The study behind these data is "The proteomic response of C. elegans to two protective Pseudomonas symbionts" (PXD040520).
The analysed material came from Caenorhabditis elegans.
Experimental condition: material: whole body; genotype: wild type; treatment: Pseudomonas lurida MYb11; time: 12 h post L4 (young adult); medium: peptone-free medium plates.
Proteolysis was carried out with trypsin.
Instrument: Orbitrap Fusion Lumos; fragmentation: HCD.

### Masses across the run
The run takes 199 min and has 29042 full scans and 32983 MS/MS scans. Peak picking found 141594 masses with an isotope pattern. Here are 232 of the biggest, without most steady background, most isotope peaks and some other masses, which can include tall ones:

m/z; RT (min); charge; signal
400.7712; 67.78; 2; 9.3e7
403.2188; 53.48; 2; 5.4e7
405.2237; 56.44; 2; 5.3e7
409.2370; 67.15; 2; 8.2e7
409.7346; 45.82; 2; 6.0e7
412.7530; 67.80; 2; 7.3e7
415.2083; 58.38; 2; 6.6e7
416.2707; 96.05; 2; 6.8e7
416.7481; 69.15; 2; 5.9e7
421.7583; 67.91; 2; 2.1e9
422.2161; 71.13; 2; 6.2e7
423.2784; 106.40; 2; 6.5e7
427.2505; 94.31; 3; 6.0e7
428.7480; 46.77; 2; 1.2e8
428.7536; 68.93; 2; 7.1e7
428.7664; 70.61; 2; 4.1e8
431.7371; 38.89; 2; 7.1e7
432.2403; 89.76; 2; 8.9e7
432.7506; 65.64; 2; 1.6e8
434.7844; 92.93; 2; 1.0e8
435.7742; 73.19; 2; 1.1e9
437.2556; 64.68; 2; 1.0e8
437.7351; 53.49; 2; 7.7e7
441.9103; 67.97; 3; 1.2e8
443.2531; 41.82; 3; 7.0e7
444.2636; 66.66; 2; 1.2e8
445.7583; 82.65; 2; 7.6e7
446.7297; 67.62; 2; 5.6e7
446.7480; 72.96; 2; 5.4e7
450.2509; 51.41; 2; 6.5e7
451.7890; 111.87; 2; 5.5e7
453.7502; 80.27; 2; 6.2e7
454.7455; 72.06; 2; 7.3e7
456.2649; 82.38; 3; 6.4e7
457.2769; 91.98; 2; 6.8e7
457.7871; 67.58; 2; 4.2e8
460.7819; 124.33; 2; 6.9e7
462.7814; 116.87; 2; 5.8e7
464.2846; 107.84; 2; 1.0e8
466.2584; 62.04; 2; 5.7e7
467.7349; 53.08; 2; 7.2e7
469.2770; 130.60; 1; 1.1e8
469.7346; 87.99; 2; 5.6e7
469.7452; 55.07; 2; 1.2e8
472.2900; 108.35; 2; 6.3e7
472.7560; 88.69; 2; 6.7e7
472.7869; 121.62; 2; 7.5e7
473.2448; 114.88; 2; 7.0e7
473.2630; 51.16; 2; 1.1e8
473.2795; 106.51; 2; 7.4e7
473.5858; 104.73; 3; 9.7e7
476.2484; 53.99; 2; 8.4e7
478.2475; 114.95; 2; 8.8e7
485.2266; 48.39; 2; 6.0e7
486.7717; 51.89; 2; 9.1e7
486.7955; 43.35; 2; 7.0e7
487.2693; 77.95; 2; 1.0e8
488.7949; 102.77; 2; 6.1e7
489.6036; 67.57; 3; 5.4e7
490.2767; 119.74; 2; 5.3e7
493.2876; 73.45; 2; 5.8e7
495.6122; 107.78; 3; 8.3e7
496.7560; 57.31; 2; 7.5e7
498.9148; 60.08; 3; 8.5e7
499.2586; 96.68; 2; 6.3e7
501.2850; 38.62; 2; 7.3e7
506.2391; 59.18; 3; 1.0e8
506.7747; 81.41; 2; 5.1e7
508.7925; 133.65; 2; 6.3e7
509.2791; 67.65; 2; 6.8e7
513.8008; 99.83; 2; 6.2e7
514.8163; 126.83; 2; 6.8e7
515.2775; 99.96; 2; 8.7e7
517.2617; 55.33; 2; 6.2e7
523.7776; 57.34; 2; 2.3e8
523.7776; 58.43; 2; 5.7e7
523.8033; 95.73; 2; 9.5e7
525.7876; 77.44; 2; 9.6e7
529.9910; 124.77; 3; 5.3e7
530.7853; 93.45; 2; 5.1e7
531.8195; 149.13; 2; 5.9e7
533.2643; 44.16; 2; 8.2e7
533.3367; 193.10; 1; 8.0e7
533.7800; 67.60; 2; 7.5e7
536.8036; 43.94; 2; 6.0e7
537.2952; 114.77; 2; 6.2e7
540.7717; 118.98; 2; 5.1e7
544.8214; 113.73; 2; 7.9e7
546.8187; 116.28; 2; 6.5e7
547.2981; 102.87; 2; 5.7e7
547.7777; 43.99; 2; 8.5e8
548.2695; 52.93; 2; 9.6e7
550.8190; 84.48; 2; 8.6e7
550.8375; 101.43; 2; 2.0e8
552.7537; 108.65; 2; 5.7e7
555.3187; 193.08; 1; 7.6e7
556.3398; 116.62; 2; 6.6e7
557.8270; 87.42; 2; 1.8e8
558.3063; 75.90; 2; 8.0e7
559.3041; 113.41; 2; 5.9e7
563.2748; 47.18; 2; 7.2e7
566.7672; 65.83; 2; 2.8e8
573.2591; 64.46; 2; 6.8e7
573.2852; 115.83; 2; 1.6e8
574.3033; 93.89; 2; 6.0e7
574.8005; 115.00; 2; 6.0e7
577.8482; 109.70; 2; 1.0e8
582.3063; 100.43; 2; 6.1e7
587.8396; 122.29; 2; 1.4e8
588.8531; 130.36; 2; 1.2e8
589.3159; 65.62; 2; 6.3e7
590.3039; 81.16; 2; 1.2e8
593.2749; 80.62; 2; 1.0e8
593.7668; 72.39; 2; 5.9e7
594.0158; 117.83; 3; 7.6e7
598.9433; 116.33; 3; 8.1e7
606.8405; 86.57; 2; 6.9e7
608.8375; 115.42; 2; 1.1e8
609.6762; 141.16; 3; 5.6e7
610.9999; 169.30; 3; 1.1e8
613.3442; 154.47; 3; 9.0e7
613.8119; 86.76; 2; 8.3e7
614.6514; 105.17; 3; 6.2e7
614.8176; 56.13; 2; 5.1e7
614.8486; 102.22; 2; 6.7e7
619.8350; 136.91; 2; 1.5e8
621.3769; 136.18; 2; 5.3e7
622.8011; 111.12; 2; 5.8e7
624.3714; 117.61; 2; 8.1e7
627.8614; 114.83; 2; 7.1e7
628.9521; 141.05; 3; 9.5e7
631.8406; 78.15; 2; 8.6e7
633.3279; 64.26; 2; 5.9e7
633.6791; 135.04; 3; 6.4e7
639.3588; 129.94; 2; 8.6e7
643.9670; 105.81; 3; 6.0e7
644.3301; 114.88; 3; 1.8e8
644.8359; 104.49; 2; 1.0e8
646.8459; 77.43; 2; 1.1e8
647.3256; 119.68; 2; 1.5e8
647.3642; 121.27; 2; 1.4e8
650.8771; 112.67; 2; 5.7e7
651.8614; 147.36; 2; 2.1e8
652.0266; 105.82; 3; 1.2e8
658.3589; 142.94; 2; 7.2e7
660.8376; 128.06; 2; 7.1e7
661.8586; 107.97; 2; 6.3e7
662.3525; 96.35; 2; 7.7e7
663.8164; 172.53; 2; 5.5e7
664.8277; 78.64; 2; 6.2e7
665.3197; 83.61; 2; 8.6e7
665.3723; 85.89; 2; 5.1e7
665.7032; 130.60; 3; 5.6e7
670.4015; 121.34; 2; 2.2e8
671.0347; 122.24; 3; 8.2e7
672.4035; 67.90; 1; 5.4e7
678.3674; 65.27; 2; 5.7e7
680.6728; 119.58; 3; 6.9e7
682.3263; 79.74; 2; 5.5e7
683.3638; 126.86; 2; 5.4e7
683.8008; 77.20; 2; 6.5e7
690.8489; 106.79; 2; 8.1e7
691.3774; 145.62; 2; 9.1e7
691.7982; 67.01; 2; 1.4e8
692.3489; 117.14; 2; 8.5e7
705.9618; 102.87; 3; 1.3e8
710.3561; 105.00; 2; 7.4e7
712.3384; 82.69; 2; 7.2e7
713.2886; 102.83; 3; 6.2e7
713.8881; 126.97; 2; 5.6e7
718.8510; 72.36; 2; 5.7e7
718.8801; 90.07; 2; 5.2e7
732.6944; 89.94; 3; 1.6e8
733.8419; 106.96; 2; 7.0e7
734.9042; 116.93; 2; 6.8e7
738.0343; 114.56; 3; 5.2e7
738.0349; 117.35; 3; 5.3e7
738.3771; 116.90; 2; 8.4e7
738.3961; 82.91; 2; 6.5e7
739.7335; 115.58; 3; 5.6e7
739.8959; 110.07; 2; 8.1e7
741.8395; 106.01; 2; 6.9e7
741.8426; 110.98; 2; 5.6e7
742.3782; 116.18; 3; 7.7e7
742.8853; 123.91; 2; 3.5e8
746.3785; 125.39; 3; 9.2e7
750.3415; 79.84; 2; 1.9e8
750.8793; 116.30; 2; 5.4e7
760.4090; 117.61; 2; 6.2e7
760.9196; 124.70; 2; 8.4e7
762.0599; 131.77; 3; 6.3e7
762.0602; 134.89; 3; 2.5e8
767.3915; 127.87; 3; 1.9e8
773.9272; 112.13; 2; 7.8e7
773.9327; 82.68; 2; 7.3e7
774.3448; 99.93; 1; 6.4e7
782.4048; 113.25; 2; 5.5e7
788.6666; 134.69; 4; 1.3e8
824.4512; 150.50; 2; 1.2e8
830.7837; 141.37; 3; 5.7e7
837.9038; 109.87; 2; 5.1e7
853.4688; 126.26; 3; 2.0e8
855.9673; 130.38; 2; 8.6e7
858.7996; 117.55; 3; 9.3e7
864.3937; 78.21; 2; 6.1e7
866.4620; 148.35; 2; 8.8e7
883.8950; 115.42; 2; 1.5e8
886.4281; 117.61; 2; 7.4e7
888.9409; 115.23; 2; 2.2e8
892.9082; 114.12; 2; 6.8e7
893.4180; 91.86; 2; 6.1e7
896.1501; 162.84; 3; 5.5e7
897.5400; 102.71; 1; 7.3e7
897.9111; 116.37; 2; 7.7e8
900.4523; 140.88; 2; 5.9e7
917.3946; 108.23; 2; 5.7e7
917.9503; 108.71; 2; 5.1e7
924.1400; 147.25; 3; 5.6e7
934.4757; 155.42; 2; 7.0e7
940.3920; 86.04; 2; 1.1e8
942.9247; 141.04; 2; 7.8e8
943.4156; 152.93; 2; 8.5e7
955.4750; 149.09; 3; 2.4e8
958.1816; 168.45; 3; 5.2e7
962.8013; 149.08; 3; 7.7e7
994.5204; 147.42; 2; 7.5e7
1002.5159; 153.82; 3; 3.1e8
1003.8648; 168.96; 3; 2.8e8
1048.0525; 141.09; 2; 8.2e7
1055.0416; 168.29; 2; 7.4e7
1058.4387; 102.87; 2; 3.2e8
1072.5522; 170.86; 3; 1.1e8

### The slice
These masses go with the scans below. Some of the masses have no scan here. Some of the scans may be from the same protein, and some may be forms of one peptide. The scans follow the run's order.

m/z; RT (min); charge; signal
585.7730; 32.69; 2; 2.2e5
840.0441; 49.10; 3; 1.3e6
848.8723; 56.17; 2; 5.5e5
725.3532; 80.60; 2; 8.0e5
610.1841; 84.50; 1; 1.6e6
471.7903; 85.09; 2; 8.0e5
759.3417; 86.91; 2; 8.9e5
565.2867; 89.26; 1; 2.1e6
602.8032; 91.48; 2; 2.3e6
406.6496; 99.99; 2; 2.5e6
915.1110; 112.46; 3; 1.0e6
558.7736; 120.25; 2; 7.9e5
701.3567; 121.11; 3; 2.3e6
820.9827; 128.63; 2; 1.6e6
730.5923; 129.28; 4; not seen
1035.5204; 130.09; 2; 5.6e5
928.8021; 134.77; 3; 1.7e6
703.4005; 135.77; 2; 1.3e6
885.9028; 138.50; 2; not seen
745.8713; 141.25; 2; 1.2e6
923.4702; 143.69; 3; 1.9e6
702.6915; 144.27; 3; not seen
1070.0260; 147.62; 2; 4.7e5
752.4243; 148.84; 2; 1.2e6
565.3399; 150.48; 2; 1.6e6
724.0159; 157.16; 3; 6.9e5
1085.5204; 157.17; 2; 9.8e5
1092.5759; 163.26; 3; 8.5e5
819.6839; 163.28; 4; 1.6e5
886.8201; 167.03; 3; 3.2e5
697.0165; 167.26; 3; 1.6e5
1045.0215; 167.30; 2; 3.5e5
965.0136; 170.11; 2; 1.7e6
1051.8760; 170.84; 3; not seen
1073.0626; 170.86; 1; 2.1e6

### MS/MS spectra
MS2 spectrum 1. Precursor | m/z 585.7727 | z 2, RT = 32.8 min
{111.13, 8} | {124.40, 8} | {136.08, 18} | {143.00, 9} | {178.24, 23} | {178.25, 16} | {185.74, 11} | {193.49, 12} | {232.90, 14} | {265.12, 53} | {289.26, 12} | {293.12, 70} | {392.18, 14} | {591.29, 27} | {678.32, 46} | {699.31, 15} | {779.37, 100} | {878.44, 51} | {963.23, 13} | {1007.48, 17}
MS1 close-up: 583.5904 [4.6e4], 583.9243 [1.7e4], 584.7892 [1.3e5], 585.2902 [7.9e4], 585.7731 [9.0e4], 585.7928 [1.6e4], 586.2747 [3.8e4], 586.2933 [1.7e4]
Labelled peaks: -
Peptide call: no confident match

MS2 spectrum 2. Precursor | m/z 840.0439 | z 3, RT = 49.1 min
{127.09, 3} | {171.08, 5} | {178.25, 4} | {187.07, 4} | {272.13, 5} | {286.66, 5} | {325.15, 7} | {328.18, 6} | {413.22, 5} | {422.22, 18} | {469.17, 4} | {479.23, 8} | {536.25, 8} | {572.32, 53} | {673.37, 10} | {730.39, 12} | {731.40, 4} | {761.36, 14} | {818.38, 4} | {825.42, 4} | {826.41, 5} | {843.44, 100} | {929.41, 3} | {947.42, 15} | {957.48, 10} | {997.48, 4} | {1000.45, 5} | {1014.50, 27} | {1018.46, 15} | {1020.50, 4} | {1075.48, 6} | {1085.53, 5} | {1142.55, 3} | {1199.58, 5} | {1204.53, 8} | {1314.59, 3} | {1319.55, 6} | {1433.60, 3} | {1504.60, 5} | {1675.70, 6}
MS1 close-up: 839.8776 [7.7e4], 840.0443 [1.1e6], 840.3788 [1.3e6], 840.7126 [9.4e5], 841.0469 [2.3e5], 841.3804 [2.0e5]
Labelled peaks: 572.32 = y5, 286.66 = y5^2, 673.37 = y6, 730.39 = y7, 843.44 = y8, 422.22 = y8^2, 957.48 = y9, 1014.50 = y10, 1085.53 = y11, 1142.55 = y12, 1199.58 = y13, 1314.59 = y14, 325.15 = b4, 479.23 = b6, 536.25 = b7, 761.36 = b9, 818.38 = b10, 947.42 = b11, 1018.46 = b12, 1075.48 = b13, 1204.53 = b14, 1319.55 = b15, 1433.60 = b17, 1675.70 = b20, 328.18 = y6-H2O^2, 825.42 = y8-H2O, 826.41 = y8-NH3, 413.22 = y8-H2O^2, 997.48 = y10-NH3, 929.41 = b11-H2O, 1000.45 = b12-H2O, 127.09 = a2, 171.08 = internal-P[+15.9949]G, 187.07 = internal-GE, 272.13 = internal-P[+15.9949]GT
Peptide call: GPP[+15.9949]GPGGPQGEAGEDGGAGNP[+15.9949]GTP[+15.9949]GQVR
Certainty: tentative, 45%
Other possibilities: GP[+15.9949]PGPGGPQGEAGEDGGAGNP[+15.9949]GTP[+15.9949]GQVR (doubtful, 25%); something unlisted (doubtful, 30%)

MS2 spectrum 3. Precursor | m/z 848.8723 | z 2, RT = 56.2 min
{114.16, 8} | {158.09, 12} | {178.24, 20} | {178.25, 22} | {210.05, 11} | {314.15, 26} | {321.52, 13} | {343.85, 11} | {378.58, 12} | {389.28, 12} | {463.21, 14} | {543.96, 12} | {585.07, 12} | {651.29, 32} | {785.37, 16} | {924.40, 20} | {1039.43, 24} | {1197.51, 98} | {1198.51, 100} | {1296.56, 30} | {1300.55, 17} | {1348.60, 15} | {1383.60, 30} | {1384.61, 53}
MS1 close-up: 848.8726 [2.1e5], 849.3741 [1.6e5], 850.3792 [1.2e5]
Labelled peaks: 463.21 = y3, 651.29 = y5, 924.40 = y7, 1039.43 = y8, 1197.51 = y10, 1296.56 = y11, 1383.60 = y12, 314.15 = b3, 158.09 = a2, 1198.51 = y10 13C
Peptide call: NAQSVGTDC[+57.0215]LSTC[+57.0215]QR
Certainty: confident, 99%

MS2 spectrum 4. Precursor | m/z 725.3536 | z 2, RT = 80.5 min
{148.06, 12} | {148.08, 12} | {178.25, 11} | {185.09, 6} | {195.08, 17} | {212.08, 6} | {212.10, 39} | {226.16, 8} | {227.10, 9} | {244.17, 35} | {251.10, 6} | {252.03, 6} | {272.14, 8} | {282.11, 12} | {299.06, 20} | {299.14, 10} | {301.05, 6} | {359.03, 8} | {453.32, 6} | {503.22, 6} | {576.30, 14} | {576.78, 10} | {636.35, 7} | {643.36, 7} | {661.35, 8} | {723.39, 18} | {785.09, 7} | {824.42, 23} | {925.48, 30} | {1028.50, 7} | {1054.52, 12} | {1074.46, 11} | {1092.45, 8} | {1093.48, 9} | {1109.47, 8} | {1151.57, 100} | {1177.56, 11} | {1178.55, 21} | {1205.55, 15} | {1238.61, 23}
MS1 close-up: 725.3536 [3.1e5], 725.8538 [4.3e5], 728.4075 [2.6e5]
Labelled peaks: 636.35 = y5, 723.39 = y6, 824.42 = y7, 925.48 = y8, 1054.52 = y9, 1151.57 = y10, 576.30 = y10^2, 1238.61 = y11, 212.10 = b2, 299.14 = b3, 272.14 = y2-NH3, 195.08 = b2-NH3, 282.11 = b3-NH3, 185.09 = internal-PS, 227.10 = internal-PE
Peptide call: NPSPETTSSFLNR
Certainty: confident, 99%

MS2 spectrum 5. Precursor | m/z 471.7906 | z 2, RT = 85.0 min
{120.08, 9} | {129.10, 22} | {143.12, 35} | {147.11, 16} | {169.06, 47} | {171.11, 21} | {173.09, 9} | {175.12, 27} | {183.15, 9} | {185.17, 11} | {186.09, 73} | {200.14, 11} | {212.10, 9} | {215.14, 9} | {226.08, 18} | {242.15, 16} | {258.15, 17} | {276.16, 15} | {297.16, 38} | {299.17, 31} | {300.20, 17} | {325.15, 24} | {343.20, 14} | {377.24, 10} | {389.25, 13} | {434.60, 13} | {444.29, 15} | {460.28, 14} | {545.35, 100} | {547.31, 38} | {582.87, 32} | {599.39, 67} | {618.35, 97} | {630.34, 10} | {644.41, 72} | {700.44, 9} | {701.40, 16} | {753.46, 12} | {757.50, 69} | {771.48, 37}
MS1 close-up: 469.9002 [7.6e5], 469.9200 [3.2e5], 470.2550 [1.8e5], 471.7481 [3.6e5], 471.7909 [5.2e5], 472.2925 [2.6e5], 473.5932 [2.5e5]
Labelled peaks: 175.12 = y1, 444.29 = y4, 545.35 = y5, 644.41 = y6, 757.50 = y7, 186.09 = b2, 299.17 = b3, 169.06 = b2-NH3
Peptide call: GQLVTIVGR
Certainty: confident, 99%

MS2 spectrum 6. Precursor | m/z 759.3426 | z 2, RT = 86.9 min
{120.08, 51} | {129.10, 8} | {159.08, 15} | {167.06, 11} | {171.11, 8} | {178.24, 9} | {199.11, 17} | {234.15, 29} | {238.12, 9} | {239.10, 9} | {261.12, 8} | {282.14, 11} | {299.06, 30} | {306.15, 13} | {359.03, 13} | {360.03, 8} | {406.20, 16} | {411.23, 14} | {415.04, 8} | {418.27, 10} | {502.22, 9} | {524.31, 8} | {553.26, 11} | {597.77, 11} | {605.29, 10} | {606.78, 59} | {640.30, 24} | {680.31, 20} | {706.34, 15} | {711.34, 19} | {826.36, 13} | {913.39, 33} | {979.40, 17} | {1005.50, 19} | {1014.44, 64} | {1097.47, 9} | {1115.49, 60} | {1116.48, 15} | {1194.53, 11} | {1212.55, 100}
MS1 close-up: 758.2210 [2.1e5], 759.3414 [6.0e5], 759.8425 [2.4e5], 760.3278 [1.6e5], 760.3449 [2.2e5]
Labelled peaks: 234.15 = y2, 406.20 = y4, 553.26 = y5, 640.30 = y6, 711.34 = y7, 826.36 = y8, 913.39 = y9, 1014.44 = y10, 1115.49 = y11, 1212.55 = y12, 606.78 = y12^2, 680.31 = y13^2, 159.08 = b2, 306.15 = b3, 605.29 = b6, 129.10 = y1-H2O, 1194.53 = y12-H2O, 597.77 = y12-H2O^2, 171.11 = internal-PT-CO, 199.11 = internal-PT, 502.22 = internal-PTTSD, 120.08 = imm F
Peptide call: SAFPTTSDASFGDSK
Certainty: confident, 99%

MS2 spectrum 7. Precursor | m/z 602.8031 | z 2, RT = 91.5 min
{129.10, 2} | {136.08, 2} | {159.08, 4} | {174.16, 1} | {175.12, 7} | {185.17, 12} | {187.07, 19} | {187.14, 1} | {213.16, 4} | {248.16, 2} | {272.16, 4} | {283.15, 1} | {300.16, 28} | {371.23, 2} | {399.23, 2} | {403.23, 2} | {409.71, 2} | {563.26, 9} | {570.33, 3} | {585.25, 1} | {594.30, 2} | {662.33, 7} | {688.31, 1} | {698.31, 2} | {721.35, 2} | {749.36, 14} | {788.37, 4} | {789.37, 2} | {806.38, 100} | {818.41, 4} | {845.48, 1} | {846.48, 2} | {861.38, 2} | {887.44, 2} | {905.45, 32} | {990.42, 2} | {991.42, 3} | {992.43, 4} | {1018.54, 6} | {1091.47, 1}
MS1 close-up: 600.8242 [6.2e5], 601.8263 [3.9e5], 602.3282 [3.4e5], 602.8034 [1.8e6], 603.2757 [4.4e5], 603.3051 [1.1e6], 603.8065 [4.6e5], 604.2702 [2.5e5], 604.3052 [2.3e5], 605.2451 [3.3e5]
Labelled peaks: 175.12 = y1, 403.23 = y3, 563.26 = y4, 662.33 = y5, 749.36 = y6, 806.38 = y7, 905.45 = y8, 1018.54 = y9, 187.07 = b2, 300.16 = b3, 399.23 = b4, 788.37 = y7-H2O, 789.37 = y7-NH3, 887.44 = y8-H2O, 159.08 = a2, 272.16 = a3, 371.23 = a4, 185.17 = internal-LV-CO, 213.16 = internal-LV
Peptide call: GELVGSVC[+57.0215]LDR
Certainty: confident, 99%

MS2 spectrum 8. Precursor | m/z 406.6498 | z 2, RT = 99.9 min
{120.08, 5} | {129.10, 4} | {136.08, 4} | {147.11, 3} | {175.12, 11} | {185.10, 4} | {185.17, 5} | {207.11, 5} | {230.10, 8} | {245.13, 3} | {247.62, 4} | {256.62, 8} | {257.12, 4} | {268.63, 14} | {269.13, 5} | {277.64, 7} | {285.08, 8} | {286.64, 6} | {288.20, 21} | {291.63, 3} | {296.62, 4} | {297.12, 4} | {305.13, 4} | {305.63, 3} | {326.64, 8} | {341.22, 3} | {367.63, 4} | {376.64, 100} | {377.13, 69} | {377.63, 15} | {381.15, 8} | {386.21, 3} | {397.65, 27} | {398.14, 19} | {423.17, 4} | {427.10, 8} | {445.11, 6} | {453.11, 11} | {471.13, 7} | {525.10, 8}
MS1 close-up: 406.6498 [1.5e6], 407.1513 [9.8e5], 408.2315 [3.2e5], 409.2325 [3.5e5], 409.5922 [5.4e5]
Labelled peaks: -
Peptide call: no confident match

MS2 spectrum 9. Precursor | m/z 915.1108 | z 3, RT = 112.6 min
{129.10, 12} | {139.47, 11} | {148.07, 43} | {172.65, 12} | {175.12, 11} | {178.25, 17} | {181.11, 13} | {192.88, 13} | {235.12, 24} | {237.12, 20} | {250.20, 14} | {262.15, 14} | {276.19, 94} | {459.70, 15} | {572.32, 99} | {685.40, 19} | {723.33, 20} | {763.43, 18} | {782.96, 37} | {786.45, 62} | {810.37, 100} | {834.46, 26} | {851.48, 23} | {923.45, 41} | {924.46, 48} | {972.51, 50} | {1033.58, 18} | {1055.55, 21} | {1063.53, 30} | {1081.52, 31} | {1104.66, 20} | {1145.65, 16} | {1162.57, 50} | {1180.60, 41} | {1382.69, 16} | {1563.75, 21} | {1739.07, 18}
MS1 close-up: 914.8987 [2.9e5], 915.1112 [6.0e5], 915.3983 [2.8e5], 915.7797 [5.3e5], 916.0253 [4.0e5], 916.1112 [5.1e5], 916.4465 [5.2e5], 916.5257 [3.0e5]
Labelled peaks: 175.12 = y1, 262.15 = y2, 181.11 = y3^2, 572.32 = y5, 685.40 = y6, 786.45 = y7, 972.51 = y9, 1563.75 = y14, 834.46 = b8, 1081.52 = b10, 1180.60 = b11, 1055.55 = y10-CH4SO, 1162.57 = b11-H2O
Peptide call: GLQVVEHAC[+57.0215]SVPSLM[+15.9949]M[+15.9949]GETLPNVSR
Certainty: fairly confident, 90%

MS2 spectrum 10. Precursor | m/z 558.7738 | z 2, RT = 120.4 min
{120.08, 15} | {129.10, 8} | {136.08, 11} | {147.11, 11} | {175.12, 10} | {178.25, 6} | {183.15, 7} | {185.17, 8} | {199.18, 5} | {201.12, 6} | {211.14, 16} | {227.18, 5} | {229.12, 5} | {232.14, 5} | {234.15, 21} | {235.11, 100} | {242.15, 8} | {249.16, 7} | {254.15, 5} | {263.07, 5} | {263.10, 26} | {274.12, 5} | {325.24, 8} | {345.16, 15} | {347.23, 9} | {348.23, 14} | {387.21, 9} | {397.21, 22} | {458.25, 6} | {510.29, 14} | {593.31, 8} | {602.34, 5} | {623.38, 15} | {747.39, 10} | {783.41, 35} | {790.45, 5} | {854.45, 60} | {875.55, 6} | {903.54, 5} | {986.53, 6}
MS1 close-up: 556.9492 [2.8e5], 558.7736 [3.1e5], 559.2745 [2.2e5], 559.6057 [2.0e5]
Labelled peaks: 147.11 = y1, 234.15 = y2, 397.21 = y3, 510.29 = y4, 623.38 = y5, 783.41 = y6, 854.45 = y7, 263.10 = b2, 129.10 = y1-H2O, 235.11 = a2, 199.18 = internal-LL-CO, 227.18 = internal-LL, 274.12 = internal-C[+57.0215]L, 345.16 = internal-AC[+57.0215]L, 387.21 = internal-C[+57.0215]LL, 458.25 = internal-AC[+57.0215]LL, 120.08 = imm F, 136.08 = imm Y
Peptide call: DFAC[+57.0215]LLYSK
Certainty: confident, 99%

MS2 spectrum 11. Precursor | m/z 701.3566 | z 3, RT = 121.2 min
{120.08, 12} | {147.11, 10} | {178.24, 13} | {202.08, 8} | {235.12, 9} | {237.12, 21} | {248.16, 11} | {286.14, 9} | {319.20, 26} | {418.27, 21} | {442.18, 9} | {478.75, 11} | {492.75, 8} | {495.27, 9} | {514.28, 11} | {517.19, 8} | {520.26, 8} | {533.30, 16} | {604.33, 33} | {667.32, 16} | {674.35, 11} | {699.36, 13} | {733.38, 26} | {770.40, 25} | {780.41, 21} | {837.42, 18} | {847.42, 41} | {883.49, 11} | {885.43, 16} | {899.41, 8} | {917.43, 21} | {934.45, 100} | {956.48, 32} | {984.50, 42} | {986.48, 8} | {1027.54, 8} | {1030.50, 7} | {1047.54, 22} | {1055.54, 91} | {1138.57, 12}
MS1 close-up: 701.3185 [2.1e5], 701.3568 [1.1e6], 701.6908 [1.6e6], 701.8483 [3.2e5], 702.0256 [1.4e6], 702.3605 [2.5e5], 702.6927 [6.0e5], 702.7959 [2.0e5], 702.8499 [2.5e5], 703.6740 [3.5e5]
Labelled peaks: 147.11 = y1, 248.16 = y2, 319.20 = y3, 418.27 = y4, 533.30 = y5, 604.33 = y6, 733.38 = y7, 847.42 = y8, 934.45 = y9, 1047.54 = y10, 286.14 = b3, 520.26 = b5, 667.32 = b6, 780.41 = b7, 837.42 = b8, 984.50 = b9, 492.75 = b9^2, 1055.54 = b10, 917.43 = y9-NH3, 1030.50 = y10-NH3, 1027.54 = a10, 202.08 = internal-SN, 235.12 = internal-PH, 495.27 = internal-PHFI, 120.08 = imm F
Peptide call: VADPHFIGFAISNEADVATK
Certainty: confident, 99%

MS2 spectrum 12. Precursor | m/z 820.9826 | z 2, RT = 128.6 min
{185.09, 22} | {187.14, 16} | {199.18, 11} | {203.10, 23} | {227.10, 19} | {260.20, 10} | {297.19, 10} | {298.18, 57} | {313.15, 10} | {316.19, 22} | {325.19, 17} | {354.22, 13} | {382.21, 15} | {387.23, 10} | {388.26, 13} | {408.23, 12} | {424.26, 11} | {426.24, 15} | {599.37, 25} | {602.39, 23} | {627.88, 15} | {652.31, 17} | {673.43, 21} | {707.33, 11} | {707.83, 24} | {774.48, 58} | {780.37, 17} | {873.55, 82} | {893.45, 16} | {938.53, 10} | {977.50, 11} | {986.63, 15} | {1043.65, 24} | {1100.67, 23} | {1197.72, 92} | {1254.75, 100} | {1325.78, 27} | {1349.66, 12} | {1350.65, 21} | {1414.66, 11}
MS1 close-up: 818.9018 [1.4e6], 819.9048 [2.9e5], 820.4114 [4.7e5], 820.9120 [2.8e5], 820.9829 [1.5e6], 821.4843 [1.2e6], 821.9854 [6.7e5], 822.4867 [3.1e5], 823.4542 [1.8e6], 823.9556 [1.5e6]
Labelled peaks: 260.20 = y2, 388.26 = y3, 602.39 = y5, 673.43 = y6, 774.48 = y7, 873.55 = y8, 986.63 = y9, 1043.65 = y10, 1100.67 = y11, 1197.72 = y12, 599.37 = y12^2, 1254.75 = y13, 627.88 = y13^2, 1325.78 = y14, 203.10 = b2, 316.19 = b3, 387.23 = b4, 185.09 = b2-H2O, 298.18 = b3-H2O, 426.24 = b5-H2O, 325.19 = internal-PGGI, 424.26 = internal-PGGIV
Peptide call: TTLAGPGGIVTATIQLK
Certainty: confident, 99%

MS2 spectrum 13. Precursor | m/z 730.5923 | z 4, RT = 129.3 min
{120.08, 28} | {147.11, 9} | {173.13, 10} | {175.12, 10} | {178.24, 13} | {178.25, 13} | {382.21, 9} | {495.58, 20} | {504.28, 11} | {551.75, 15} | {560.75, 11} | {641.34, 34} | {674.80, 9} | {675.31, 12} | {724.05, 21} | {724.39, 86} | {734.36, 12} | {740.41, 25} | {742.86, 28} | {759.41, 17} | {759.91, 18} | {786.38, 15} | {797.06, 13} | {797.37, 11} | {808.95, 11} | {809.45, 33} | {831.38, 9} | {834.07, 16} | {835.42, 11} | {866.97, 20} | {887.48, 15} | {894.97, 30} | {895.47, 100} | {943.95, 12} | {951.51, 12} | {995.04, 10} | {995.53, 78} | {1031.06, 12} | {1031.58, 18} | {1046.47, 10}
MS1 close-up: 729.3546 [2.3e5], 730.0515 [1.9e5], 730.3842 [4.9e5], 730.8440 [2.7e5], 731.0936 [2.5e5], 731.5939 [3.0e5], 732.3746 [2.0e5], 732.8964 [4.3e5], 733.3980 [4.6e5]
Labelled peaks: 175.12 = y1, 504.28 = y4, 641.34 = y5, 740.41 = y6, 887.48 = y7, 742.86 = y12^2, 495.58 = y12^3, 786.38 = y13^2, 943.95 = y16^2, 560.75 = b10^2, 674.80 = b12^2, 831.38 = b15^2, 734.36 = y12-NH3^2, 551.75 = b10-H2O^2, 120.08 = imm F
Peptide call: C[+57.0215]LFQ[-17.0265]GAHHVSIDSPEENQFVHELSR
Certainty: doubtful, 35%
Other possibilities: something unlisted (leaning, 65%)

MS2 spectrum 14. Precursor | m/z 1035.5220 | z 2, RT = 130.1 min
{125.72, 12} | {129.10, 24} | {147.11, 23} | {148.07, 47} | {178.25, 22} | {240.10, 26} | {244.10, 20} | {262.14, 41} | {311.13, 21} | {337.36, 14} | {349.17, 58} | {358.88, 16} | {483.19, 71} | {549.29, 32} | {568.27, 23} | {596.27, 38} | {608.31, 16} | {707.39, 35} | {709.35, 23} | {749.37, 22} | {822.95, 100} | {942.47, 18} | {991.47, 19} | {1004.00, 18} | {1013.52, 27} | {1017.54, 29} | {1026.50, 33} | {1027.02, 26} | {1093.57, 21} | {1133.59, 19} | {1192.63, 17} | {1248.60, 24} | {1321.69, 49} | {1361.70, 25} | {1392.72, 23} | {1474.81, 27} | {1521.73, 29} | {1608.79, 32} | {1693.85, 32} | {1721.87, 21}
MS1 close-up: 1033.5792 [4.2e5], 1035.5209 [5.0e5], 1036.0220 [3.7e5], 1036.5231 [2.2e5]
Labelled peaks: 147.11 = y1, 262.14 = y2, 349.17 = y3, 549.29 = y5, 749.37 = y7, 1133.59 = y10, 1248.60 = y11, 1361.70 = y12, 822.95 = y15^2, 240.10 = b2, 311.13 = b3, 483.19 = b5, 596.27 = b6, 709.35 = b7, 1093.57 = b10, 1192.63 = b11, 1321.69 = b12, 1392.72 = b13, 1521.73 = b14, 1608.79 = b15, 1721.87 = b16, 129.10 = y1-H2O, 568.27 = a6, 1026.50 = p-H2O^2, 1027.02 = p-NH3^2
Peptide call: [-17.0265]-QQADGLIIDRVEAESLSDK
Certainty: confident, 99%

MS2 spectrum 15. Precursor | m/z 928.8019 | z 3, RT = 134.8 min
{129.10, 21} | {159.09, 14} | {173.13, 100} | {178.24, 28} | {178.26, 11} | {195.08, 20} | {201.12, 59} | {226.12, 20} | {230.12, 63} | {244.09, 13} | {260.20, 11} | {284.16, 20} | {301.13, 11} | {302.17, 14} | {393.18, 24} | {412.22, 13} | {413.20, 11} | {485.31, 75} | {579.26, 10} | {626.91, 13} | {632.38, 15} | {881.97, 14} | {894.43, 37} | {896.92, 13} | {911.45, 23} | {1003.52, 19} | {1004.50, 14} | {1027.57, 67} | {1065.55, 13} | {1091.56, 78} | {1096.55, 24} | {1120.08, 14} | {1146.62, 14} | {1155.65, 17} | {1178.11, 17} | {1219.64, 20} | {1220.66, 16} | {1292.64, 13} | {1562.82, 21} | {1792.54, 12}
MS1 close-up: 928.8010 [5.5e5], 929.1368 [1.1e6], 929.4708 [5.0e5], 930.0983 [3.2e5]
Labelled peaks: 260.20 = y2, 485.31 = y4, 632.38 = y5, 1091.56 = y9, 1219.64 = y10, 1562.82 = y13, 881.97 = y15^2, 1003.52 = y17^2, 1096.55 = y18^2, 1292.64 = y21^2, 201.12 = b2, 302.17 = b3, 129.10 = y1-H2O, 1155.65 = y10-CH4SO, 284.16 = b3-H2O, 412.22 = b4-H2O, 413.20 = b4-NH3, 173.13 = a2, 226.12 = internal-PQ, 230.12 = internal-TQ, 244.09 = internal-NE, 301.13 = internal-WN, 393.18 = internal-TQY, 159.09 = imm W
Peptide call: TVTQYWNESLTELKPQM[+15.9949]SFPQLK
Certainty: confident, 99%

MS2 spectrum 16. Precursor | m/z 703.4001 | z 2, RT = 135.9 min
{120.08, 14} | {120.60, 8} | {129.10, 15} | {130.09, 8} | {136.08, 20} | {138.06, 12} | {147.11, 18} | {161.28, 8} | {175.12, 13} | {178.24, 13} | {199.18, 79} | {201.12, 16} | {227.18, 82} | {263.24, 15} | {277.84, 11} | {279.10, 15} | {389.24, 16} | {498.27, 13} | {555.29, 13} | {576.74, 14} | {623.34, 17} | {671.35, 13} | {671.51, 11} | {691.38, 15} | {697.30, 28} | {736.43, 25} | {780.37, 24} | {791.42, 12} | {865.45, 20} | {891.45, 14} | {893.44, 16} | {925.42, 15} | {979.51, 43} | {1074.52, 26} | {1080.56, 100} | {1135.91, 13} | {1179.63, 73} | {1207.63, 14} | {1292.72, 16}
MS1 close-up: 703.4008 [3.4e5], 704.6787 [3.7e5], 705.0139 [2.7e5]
Labelled peaks: 147.11 = y1, 389.24 = y3, 623.34 = y5, 736.43 = y6, 979.51 = y8, 1080.56 = y9, 1179.63 = y10, 1292.72 = y11, 227.18 = b2, 129.10 = y1-H2O, 130.09 = y1-NH3, 199.18 = a2, 201.12 = internal-VT, 120.08 = imm F
Peptide call: ILVTNELSFLEK
Certainty: confident, 99%

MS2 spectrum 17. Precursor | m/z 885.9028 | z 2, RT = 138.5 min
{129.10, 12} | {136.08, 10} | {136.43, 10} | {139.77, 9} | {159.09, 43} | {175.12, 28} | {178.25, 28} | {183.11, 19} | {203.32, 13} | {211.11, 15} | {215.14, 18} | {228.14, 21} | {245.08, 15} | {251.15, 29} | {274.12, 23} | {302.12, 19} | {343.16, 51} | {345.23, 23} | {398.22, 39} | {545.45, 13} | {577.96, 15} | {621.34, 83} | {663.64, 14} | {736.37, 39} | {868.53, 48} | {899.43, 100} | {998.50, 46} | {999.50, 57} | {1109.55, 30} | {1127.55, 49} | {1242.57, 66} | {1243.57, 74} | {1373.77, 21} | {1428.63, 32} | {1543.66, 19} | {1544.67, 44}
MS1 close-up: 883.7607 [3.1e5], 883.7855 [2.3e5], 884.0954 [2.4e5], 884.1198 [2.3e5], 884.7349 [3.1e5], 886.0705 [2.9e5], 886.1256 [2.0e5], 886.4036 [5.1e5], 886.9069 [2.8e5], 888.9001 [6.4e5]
Labelled peaks: 175.12 = y1, 345.23 = y3, 621.34 = y5, 736.37 = y6, 899.43 = y7, 998.50 = y8, 1127.55 = y9, 1242.57 = y10, 1428.63 = y11, 1543.66 = y12, 228.14 = b2, 343.16 = b3, 1109.55 = y9-H2O, 211.11 = b2-NH3, 245.08 = internal-DE, 274.12 = internal-DW-CO, 302.12 = internal-DW, 136.08 = imm Y, 159.09 = imm W, 999.50 = y8 13C, 1243.57 = y10 13C
Peptide call: LNDWDEVYDFEAVR
Certainty: confident, 99%

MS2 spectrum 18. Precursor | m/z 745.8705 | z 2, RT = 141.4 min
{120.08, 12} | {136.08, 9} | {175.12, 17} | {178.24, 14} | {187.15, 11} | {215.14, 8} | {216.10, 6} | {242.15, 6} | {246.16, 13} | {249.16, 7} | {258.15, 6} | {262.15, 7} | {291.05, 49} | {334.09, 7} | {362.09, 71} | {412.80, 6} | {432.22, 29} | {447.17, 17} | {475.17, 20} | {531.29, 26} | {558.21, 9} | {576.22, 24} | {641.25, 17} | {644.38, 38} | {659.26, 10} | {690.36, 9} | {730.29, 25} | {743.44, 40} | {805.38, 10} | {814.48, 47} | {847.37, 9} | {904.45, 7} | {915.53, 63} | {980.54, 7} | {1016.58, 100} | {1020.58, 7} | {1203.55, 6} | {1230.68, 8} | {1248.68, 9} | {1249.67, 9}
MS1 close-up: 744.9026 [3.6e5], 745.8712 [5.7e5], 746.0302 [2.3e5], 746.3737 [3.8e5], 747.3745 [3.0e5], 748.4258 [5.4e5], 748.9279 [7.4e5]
Labelled peaks: 175.12 = y1, 246.16 = y2, 432.22 = y4, 531.29 = y5, 644.38 = y6, 743.44 = y7, 814.48 = y8, 915.53 = y9, 1016.58 = y10, 291.05 = b2, 362.09 = b3, 475.17 = b4, 576.22 = b5, 847.37 = b8, 558.21 = b5-H2O, 659.26 = b6-H2O, 730.29 = b7-H2O, 334.09 = a3, 447.17 = a4, 187.15 = internal-LT-CO, 215.14 = internal-LT
Peptide call: C[+39.9949]M[+15.9949]ALTTAVLVGEAR
Certainty: fairly confident, 90%

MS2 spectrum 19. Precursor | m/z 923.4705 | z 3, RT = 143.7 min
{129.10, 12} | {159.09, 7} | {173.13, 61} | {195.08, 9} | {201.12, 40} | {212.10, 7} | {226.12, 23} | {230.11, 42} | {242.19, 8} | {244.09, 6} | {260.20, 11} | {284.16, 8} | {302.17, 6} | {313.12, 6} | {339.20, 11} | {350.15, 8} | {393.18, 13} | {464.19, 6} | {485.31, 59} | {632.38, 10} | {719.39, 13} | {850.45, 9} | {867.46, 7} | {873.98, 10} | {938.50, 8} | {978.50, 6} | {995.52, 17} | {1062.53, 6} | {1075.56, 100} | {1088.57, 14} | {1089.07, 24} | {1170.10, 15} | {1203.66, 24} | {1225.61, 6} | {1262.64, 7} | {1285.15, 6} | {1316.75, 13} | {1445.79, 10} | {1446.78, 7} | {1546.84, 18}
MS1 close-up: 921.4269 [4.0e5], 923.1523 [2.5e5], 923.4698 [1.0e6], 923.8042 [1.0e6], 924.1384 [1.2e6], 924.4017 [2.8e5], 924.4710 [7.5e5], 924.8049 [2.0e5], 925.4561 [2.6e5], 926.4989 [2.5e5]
Compared with scan 15, the neutral mass is about 15.99 Da lighter. Recurring here: that scan's b2, b3, y2, y4 and y5. Moved by the same mass, divided by the ion's charge: that scan's y9 to 1075.56, y10 to 1203.66, y13 to 1546.84, y15^2 to 873.98, y17^2 to 995.52.
Labelled peaks: 260.20 = y2, 485.31 = y4, 632.38 = y5, 850.45 = y7, 1075.56 = y9, 1203.66 = y10, 1316.75 = y11, 1445.79 = y12, 1546.84 = y13, 873.98 = y15^2, 938.50 = y16^2, 995.52 = y17^2, 1088.57 = y18^2, 1170.10 = y19^2, 201.12 = b2, 302.17 = b3, 129.10 = y1-H2O, 242.19 = y2-H2O, 1225.61 = y20-NH3^2, 284.16 = b3-H2O, 173.13 = a2, 212.10 = internal-TQ-H2O, 226.12 = internal-PQ, 230.11 = internal-TQ, 244.09 = internal-NE, 339.20 = internal-PQL, 350.15 = internal-YW, 393.18 = internal-TQY, 464.19 = internal-YWN, 159.09 = imm W, 1089.07 = y18^2 13C
Peptide call: TVTQYWNESLTELKPQMSFPQLK
Certainty: confident, 99%

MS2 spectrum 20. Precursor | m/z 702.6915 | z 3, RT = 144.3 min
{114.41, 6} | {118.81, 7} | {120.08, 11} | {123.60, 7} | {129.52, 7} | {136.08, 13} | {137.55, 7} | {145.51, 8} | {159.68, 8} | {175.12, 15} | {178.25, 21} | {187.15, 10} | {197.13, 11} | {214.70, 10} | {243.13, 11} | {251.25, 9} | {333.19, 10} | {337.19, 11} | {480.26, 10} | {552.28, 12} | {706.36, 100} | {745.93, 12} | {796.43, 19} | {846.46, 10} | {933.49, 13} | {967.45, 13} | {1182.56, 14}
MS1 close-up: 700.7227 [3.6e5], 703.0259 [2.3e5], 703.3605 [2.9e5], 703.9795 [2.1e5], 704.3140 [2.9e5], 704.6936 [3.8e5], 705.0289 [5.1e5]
Labelled peaks: 175.12 = y1, 333.19 = y3, 480.26 = y4, 706.36 = y6, 967.45 = y8, 1182.56 = y10, 552.28 = b5-H2O, 243.13 = internal-LE, 120.08 = imm F
Peptide call: QALEQLLQTNNFPEFTGR
Certainty: fairly confident, 90%

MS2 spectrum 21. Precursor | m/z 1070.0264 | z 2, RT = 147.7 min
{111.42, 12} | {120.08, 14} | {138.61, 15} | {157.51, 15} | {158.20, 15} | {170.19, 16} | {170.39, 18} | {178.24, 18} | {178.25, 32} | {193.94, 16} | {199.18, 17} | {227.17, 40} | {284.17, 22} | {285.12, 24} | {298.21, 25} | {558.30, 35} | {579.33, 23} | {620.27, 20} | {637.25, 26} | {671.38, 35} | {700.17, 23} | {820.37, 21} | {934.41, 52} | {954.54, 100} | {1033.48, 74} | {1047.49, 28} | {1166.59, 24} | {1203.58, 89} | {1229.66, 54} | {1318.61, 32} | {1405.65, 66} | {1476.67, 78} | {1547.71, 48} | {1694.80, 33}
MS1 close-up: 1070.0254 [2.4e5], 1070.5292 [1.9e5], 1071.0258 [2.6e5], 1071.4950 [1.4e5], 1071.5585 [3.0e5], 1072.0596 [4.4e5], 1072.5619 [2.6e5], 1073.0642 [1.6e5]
Labelled peaks: 820.37 = y6, 934.41 = y7, 1033.48 = y8, 1203.58 = y10, 1318.61 = y11, 1405.65 = y12, 1476.67 = y13, 1547.71 = y14, 1694.80 = y15, 227.17 = b2, 298.21 = b3, 199.18 = a2, 120.08 = imm F
Peptide call: ILAFFAASDGIVNENLC[+57.0215]ER
Certainty: confident, 99%

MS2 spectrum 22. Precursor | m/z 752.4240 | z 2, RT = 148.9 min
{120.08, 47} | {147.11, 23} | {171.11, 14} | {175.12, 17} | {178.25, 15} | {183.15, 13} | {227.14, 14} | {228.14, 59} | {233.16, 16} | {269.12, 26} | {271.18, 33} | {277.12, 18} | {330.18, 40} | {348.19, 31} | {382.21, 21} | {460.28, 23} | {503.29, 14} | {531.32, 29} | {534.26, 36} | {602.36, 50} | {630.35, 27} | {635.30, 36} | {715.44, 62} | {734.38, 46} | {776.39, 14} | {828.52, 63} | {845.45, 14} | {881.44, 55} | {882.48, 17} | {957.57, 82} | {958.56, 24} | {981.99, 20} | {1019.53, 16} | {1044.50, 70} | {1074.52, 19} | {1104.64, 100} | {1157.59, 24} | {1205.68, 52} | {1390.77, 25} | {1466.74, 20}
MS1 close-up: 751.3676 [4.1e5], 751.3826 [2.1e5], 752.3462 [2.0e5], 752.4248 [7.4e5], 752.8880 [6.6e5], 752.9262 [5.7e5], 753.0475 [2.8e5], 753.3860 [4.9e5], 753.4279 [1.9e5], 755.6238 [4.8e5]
Labelled peaks: 147.11 = y1, 460.28 = y4, 531.32 = y5, 602.36 = y6, 715.44 = y7, 828.52 = y8, 957.57 = y9, 1104.64 = y10, 1205.68 = y11, 1390.77 = y14, 171.11 = b2, 228.14 = b3, 630.35 = y12-NH3^2, 382.21 = b5-H2O, 277.12 = internal-FE, 503.29 = internal-FEIL, 120.08 = imm F
Peptide call: LGGATFEILAAEALK
Certainty: confident, 99%

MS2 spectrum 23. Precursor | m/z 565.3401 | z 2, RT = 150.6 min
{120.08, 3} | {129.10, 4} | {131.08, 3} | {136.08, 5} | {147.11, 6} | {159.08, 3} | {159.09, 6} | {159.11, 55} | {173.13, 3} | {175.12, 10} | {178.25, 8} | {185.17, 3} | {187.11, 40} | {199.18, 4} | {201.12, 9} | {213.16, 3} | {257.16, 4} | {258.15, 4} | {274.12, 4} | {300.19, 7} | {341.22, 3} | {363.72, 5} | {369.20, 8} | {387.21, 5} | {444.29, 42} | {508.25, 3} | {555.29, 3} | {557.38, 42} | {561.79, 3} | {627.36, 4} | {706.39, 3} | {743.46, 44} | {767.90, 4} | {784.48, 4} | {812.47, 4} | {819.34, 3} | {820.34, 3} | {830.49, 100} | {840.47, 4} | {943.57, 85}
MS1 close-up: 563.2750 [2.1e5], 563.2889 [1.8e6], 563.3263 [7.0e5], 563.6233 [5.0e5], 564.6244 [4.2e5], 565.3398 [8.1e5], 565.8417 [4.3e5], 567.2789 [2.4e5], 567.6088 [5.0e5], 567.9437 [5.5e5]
Labelled peaks: 175.12 = y1, 444.29 = y4, 557.38 = y5, 743.46 = y6, 830.49 = y7, 943.57 = y8, 187.11 = b2, 300.19 = b3, 257.16 = y2-NH3, 363.72 = y6-NH3^2, 555.29 = b5-H2O, 159.11 = a2, 173.13 = internal-LS-CO, 185.17 = internal-VL-CO, 201.12 = internal-LS, 213.16 = internal-VL, 274.12 = internal-SW, 159.09 = imm W
Peptide call: SVLSWIGLVR
Certainty: confident, 99%

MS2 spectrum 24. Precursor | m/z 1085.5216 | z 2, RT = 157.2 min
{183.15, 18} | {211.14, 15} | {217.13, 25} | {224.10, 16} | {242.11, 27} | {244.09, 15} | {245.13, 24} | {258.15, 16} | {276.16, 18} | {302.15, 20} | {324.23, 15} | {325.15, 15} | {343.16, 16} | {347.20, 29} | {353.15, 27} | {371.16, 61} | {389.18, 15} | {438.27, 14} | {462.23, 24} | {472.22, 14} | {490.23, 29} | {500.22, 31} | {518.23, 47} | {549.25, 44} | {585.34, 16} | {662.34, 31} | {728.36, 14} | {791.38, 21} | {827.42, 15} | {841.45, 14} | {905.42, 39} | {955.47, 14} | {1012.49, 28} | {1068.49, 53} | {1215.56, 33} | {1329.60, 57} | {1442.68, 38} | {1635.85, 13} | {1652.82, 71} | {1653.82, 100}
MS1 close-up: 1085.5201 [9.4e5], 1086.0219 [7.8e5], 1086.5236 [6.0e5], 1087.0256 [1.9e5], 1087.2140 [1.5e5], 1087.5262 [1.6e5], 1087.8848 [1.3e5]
Labelled peaks: 276.16 = y2, 347.20 = y3, 462.23 = y4, 549.25 = y5, 662.34 = y6, 791.38 = y7, 905.42 = y8, 1068.49 = y9, 1215.56 = y10, 1329.60 = y11, 1442.68 = y12, 1652.82 = y14, 245.13 = b2, 302.15 = b3, 389.18 = b4, 518.23 = b5, 728.36 = b7, 841.45 = b8, 258.15 = y2-H2O, 500.22 = b5-H2O, 217.13 = a2, 490.23 = a5, 183.15 = internal-PL-CO, 211.14 = internal-PL, 224.10 = internal-PGS-H2O, 242.11 = internal-PGS, 244.09 = internal-NE, 324.23 = internal-PLL, 371.16 = internal-PGSE, 438.27 = internal-PLLN, 585.34 = internal-PLLNF, 1653.82 = y14 13C
Peptide call: FPGSEPLLNFYNELSDAEK
Certainty: confident, 99%

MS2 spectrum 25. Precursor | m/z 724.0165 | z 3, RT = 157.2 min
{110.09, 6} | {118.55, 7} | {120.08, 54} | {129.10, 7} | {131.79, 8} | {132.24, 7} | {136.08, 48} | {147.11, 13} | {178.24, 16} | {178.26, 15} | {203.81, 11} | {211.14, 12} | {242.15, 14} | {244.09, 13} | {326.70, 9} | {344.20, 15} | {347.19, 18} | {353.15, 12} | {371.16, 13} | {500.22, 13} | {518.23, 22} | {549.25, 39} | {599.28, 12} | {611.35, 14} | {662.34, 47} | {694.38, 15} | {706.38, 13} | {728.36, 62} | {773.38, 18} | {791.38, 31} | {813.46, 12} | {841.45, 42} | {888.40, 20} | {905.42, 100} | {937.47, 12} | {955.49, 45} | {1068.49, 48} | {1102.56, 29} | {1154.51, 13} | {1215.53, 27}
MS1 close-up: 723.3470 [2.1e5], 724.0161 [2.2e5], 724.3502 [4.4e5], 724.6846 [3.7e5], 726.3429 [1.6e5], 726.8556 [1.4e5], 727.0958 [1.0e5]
Same neutral mass as scan 24, in a different charge state and at about the same time. The peaks in common include scan 24's b7, b8, y3, y5, y6, y7, y8 and y9.
Labelled peaks: 147.11 = y1, 347.19 = y3, 549.25 = y5, 662.34 = y6, 791.38 = y7, 905.42 = y8, 1068.49 = y9, 518.23 = b5, 728.36 = b7, 841.45 = b8, 955.49 = b9, 1102.56 = b10, 129.10 = y1-H2O, 888.40 = y8-NH3, 599.28 = y10-H2O^2, 500.22 = b5-H2O, 937.47 = b9-H2O, 813.46 = a8, 211.14 = internal-PL, 244.09 = internal-NE, 120.08 = imm F, 136.08 = imm Y
Peptide call: FPGSEPLLNFYNELSDAEK
Certainty: confident, 98%

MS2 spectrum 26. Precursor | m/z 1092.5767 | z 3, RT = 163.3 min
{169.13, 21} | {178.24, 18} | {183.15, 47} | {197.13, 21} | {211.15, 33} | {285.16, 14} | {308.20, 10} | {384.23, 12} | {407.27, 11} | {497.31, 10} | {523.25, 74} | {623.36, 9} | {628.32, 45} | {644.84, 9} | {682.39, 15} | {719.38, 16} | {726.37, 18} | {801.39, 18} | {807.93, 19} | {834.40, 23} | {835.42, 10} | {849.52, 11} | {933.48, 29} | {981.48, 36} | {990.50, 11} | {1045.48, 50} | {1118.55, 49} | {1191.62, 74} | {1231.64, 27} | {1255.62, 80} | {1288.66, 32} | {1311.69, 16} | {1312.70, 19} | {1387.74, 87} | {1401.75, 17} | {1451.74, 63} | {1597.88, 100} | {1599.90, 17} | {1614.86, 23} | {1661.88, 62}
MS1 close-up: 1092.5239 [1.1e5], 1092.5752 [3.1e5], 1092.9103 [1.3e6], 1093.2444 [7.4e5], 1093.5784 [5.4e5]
Labelled peaks: 801.39 = y7, 1045.48 = y9, 523.25 = y9^2, 1255.62 = y11, 628.32 = y11^2, 1451.74 = y13, 726.37 = y13^2, 1661.88 = y15, 719.38 = b6, 834.40 = b7, 933.48 = b8, 990.50 = b9, 1118.55 = b10, 1231.64 = b11, 1288.66 = b12, 644.84 = b12^2, 1401.75 = b13, 1614.86 = b15, 807.93 = b15^2, 1311.69 = b24^2, 981.48 = y9-CH4SO, 1191.62 = y11-CH4SO, 1387.74 = y13-CH4SO, 1597.88 = y15-CH4SO, 169.13 = internal-VP-CO, 183.15 = internal-PI-CO, 197.13 = internal-VP, 211.15 = internal-PI, 285.16 = internal-VGQ, 308.20 = internal-PIP, 384.23 = internal-GINV, 407.27 = internal-VPIP
Peptide call: KFTNEVDVGQIGINVPIPVPLPM[+15.9949]FSFTGSR
Certainty: fairly confident, 90%

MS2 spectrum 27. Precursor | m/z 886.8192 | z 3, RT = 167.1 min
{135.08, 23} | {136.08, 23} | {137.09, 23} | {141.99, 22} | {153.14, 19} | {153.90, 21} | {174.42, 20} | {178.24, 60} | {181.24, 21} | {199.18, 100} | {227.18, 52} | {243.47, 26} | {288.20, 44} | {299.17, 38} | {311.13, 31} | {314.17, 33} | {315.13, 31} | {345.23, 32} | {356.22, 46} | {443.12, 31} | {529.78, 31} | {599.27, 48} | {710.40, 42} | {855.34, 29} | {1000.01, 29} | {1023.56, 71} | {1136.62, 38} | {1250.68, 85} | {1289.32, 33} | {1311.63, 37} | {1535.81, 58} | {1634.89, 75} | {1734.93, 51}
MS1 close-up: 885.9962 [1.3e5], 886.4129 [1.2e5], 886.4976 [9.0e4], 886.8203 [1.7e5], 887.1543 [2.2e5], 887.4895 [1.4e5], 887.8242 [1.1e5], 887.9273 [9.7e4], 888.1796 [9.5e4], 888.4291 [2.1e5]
Labelled peaks: 288.20 = y2, 710.40 = y6, 1023.56 = y9, 1250.68 = y11, 1535.81 = y14, 1634.89 = y15, 227.18 = b2, 356.22 = b3, 199.18 = a2, 299.17 = internal-GQI, 314.17 = internal-IEA, 315.13 = internal-EGQ
Peptide call: IIEAAEGQIVVDGINLAEIGLHDLR
Certainty: fairly confident, 90%

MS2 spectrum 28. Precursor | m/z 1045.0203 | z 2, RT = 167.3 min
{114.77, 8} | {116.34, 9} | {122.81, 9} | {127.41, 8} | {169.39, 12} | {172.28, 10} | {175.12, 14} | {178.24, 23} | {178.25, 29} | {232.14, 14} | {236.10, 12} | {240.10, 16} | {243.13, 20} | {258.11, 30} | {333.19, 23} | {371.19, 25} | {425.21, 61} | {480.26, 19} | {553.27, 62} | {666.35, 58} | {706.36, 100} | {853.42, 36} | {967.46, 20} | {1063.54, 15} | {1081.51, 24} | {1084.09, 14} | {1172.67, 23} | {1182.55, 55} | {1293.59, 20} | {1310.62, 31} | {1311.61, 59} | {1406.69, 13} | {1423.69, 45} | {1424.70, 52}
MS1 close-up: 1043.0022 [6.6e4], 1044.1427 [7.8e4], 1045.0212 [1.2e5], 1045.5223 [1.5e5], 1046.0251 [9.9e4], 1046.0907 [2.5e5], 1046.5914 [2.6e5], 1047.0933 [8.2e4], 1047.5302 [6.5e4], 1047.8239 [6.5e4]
Against scan 20, the neutral mass is about 17.03 Da lighter. The peaks in common include scan 20's y1, y3, y4, y6, y8 and y10.
Labelled peaks: 175.12 = y1, 232.14 = y2, 333.19 = y3, 480.26 = y4, 706.36 = y6, 853.42 = y7, 967.46 = y8, 1081.51 = y9, 1182.55 = y10, 1310.62 = y11, 1423.69 = y12, 425.21 = b4, 553.27 = b5, 666.35 = b6, 1293.59 = y11-NH3, 1406.69 = y12-NH3, 240.10 = internal-EQ-H2O, 243.13 = internal-LE, 258.11 = internal-EQ, 371.19 = internal-LEQ, 1424.70 = y12 13C
Peptide call: [-17.0265]-QALEQLLQTNNFPEFTGR
Certainty: confident, 99%

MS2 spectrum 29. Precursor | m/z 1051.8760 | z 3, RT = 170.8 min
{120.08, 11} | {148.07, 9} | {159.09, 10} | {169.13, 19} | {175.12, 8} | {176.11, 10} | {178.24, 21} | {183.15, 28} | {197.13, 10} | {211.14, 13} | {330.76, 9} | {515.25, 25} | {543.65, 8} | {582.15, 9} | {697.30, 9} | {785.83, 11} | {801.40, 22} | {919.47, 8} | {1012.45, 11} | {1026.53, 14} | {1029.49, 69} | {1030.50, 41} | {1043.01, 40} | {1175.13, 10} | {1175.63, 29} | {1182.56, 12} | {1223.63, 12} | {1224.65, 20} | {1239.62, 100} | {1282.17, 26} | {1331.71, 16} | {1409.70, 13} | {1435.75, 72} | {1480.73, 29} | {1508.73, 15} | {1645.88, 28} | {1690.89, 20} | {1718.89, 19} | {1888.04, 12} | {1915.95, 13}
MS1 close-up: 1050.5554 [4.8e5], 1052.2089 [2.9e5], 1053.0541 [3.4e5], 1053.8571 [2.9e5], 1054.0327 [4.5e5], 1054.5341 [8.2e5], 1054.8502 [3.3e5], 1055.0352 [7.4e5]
Labelled peaks: -
Peptide call: no reliable match

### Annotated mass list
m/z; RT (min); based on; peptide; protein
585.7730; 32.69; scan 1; unknown; -
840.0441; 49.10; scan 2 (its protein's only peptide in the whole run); GPP[+15.9949]GPGGPQGEAGEDGGAGNP[+15.9949]GTP[+15.9949]GQVR (only a guess); col-20, if the peptide is right (rests on one peptide)
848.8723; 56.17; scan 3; NAQSVGTDC[+57.0215]LSTC[+57.0215]QR; C36A4.4
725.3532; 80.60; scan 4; NPSPETTSSFLNR; mrp-4
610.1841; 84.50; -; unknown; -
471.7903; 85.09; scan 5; GQLVTIVGR; mrp-4
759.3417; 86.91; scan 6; SAFPTTSDASFGDSK; glutamate synthase (NADH) (G5EF05)
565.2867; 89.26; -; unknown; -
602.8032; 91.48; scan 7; GELVGSVC[+57.0215]LDR; C36A4.4
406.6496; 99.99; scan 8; unknown; -
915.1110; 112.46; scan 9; GLQVVEHAC[+57.0215]SVPSLM[+15.9949]M[+15.9949]GETLPNVSR; alh-8
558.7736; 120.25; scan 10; DFAC[+57.0215]LLYSK; rnr-2
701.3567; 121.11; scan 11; VADPHFIGFAISNEADVATK; C36A4.4
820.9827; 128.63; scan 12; TTLAGPGGIVTATIQLK; glutamate synthase (NADH) (G5EF05)
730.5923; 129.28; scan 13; C[+57.0215]LFQ[-17.0265]GAHHVSIDSPEENQFVHELSR (only a guess); clec-1, if the peptide is right
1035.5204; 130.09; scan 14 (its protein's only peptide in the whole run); [-17.0265]-QQADGLIIDRVEAESLSDK; PDZ domain-containing protein (G5EDL9) (rests on one peptide)
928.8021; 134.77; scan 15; TVTQYWNESLTELKPQM[+15.9949]SFPQLK; alh-8
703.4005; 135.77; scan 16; ILVTNELSFLEK; mrp-4
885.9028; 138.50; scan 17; LNDWDEVYDFEAVR; glutamate synthase (NADH) (G5EF05)
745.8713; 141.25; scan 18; C[+39.9949]M[+15.9949]ALTTAVLVGEAR; alh-8
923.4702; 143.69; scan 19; TVTQYWNESLTELKPQMSFPQLK; alh-8
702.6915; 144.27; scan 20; QALEQLLQTNNFPEFTGR; glutamate synthase (NADH) (G5EF05)
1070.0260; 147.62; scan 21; ILAFFAASDGIVNENLC[+57.0215]ER; rnr-2
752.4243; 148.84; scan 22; LGGATFEILAAEALK; glutamate synthase (NADH) (G5EF05)
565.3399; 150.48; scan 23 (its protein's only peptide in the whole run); SVLSWIGLVR; clec-91 (rests on one peptide)
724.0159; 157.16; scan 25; FPGSEPLLNFYNELSDAEK; C36A4.4
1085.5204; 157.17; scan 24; FPGSEPLLNFYNELSDAEK; C36A4.4
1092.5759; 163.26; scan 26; KFTNEVDVGQIGINVPIPVPLPM[+15.9949]FSFTGSR; alh-8
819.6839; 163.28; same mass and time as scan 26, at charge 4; KFTNEVDVGQIGINVPIPVPLPM[+15.9949]FSFTGSR; alh-8
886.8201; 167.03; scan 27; IIEAAEGQIVVDGINLAEIGLHDLR; mrp-4
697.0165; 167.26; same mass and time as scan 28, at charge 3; [-17.0265]-QALEQLLQTNNFPEFTGR; glutamate synthase (NADH) (G5EF05)
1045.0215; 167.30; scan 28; [-17.0265]-QALEQLLQTNNFPEFTGR; glutamate synthase (NADH) (G5EF05)
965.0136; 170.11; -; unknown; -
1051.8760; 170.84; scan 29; unknown; -
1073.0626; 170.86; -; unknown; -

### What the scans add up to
- Scans 3, 7, 11, 24 and 25: 4 peptides of Probable UDP-N-acetylglucosamine pyrophosphorylase (C36A4.4, Q18493). These scans cover residues 15-33, 261-280, 287-297 and 408-422 of its 484 residues.
- Scans 4, 5, 16 and 27: 4 peptides of Multidrug resistance-associated protein 1 (mrp-4, G5EFP3). These scans cover residues 215-227, 688-696, 840-851 and 1384-1408 of its 1573 residues.
- Scans 6, 12, 17, 20, 22 and 28: 5 peptides of glutamate synthase (NADH) (CELE_W07E11.1, G5EF05). These scans cover residues 795-809, 813-827, 1692-1705, 1749-1766 and 2156-2172 of its 2175 residues.
- Scans 9, 15, 18, 19 and 26: 4 peptides of Probable methylmalonate-semialdehyde/malonate-semialdehyde dehydrogenase [acylating], mitochondrial (alh-8, P52713). These scans cover residues 131-155, 307-320, 449-478 and 501-523 of its 523 residues.
- Scans 10 and 21: 2 peptides of Ribonucleoside-diphosphate reductase small chain (rnr-2, P42170). These scans cover residues 122-140 and 263-271 of its 381 residues.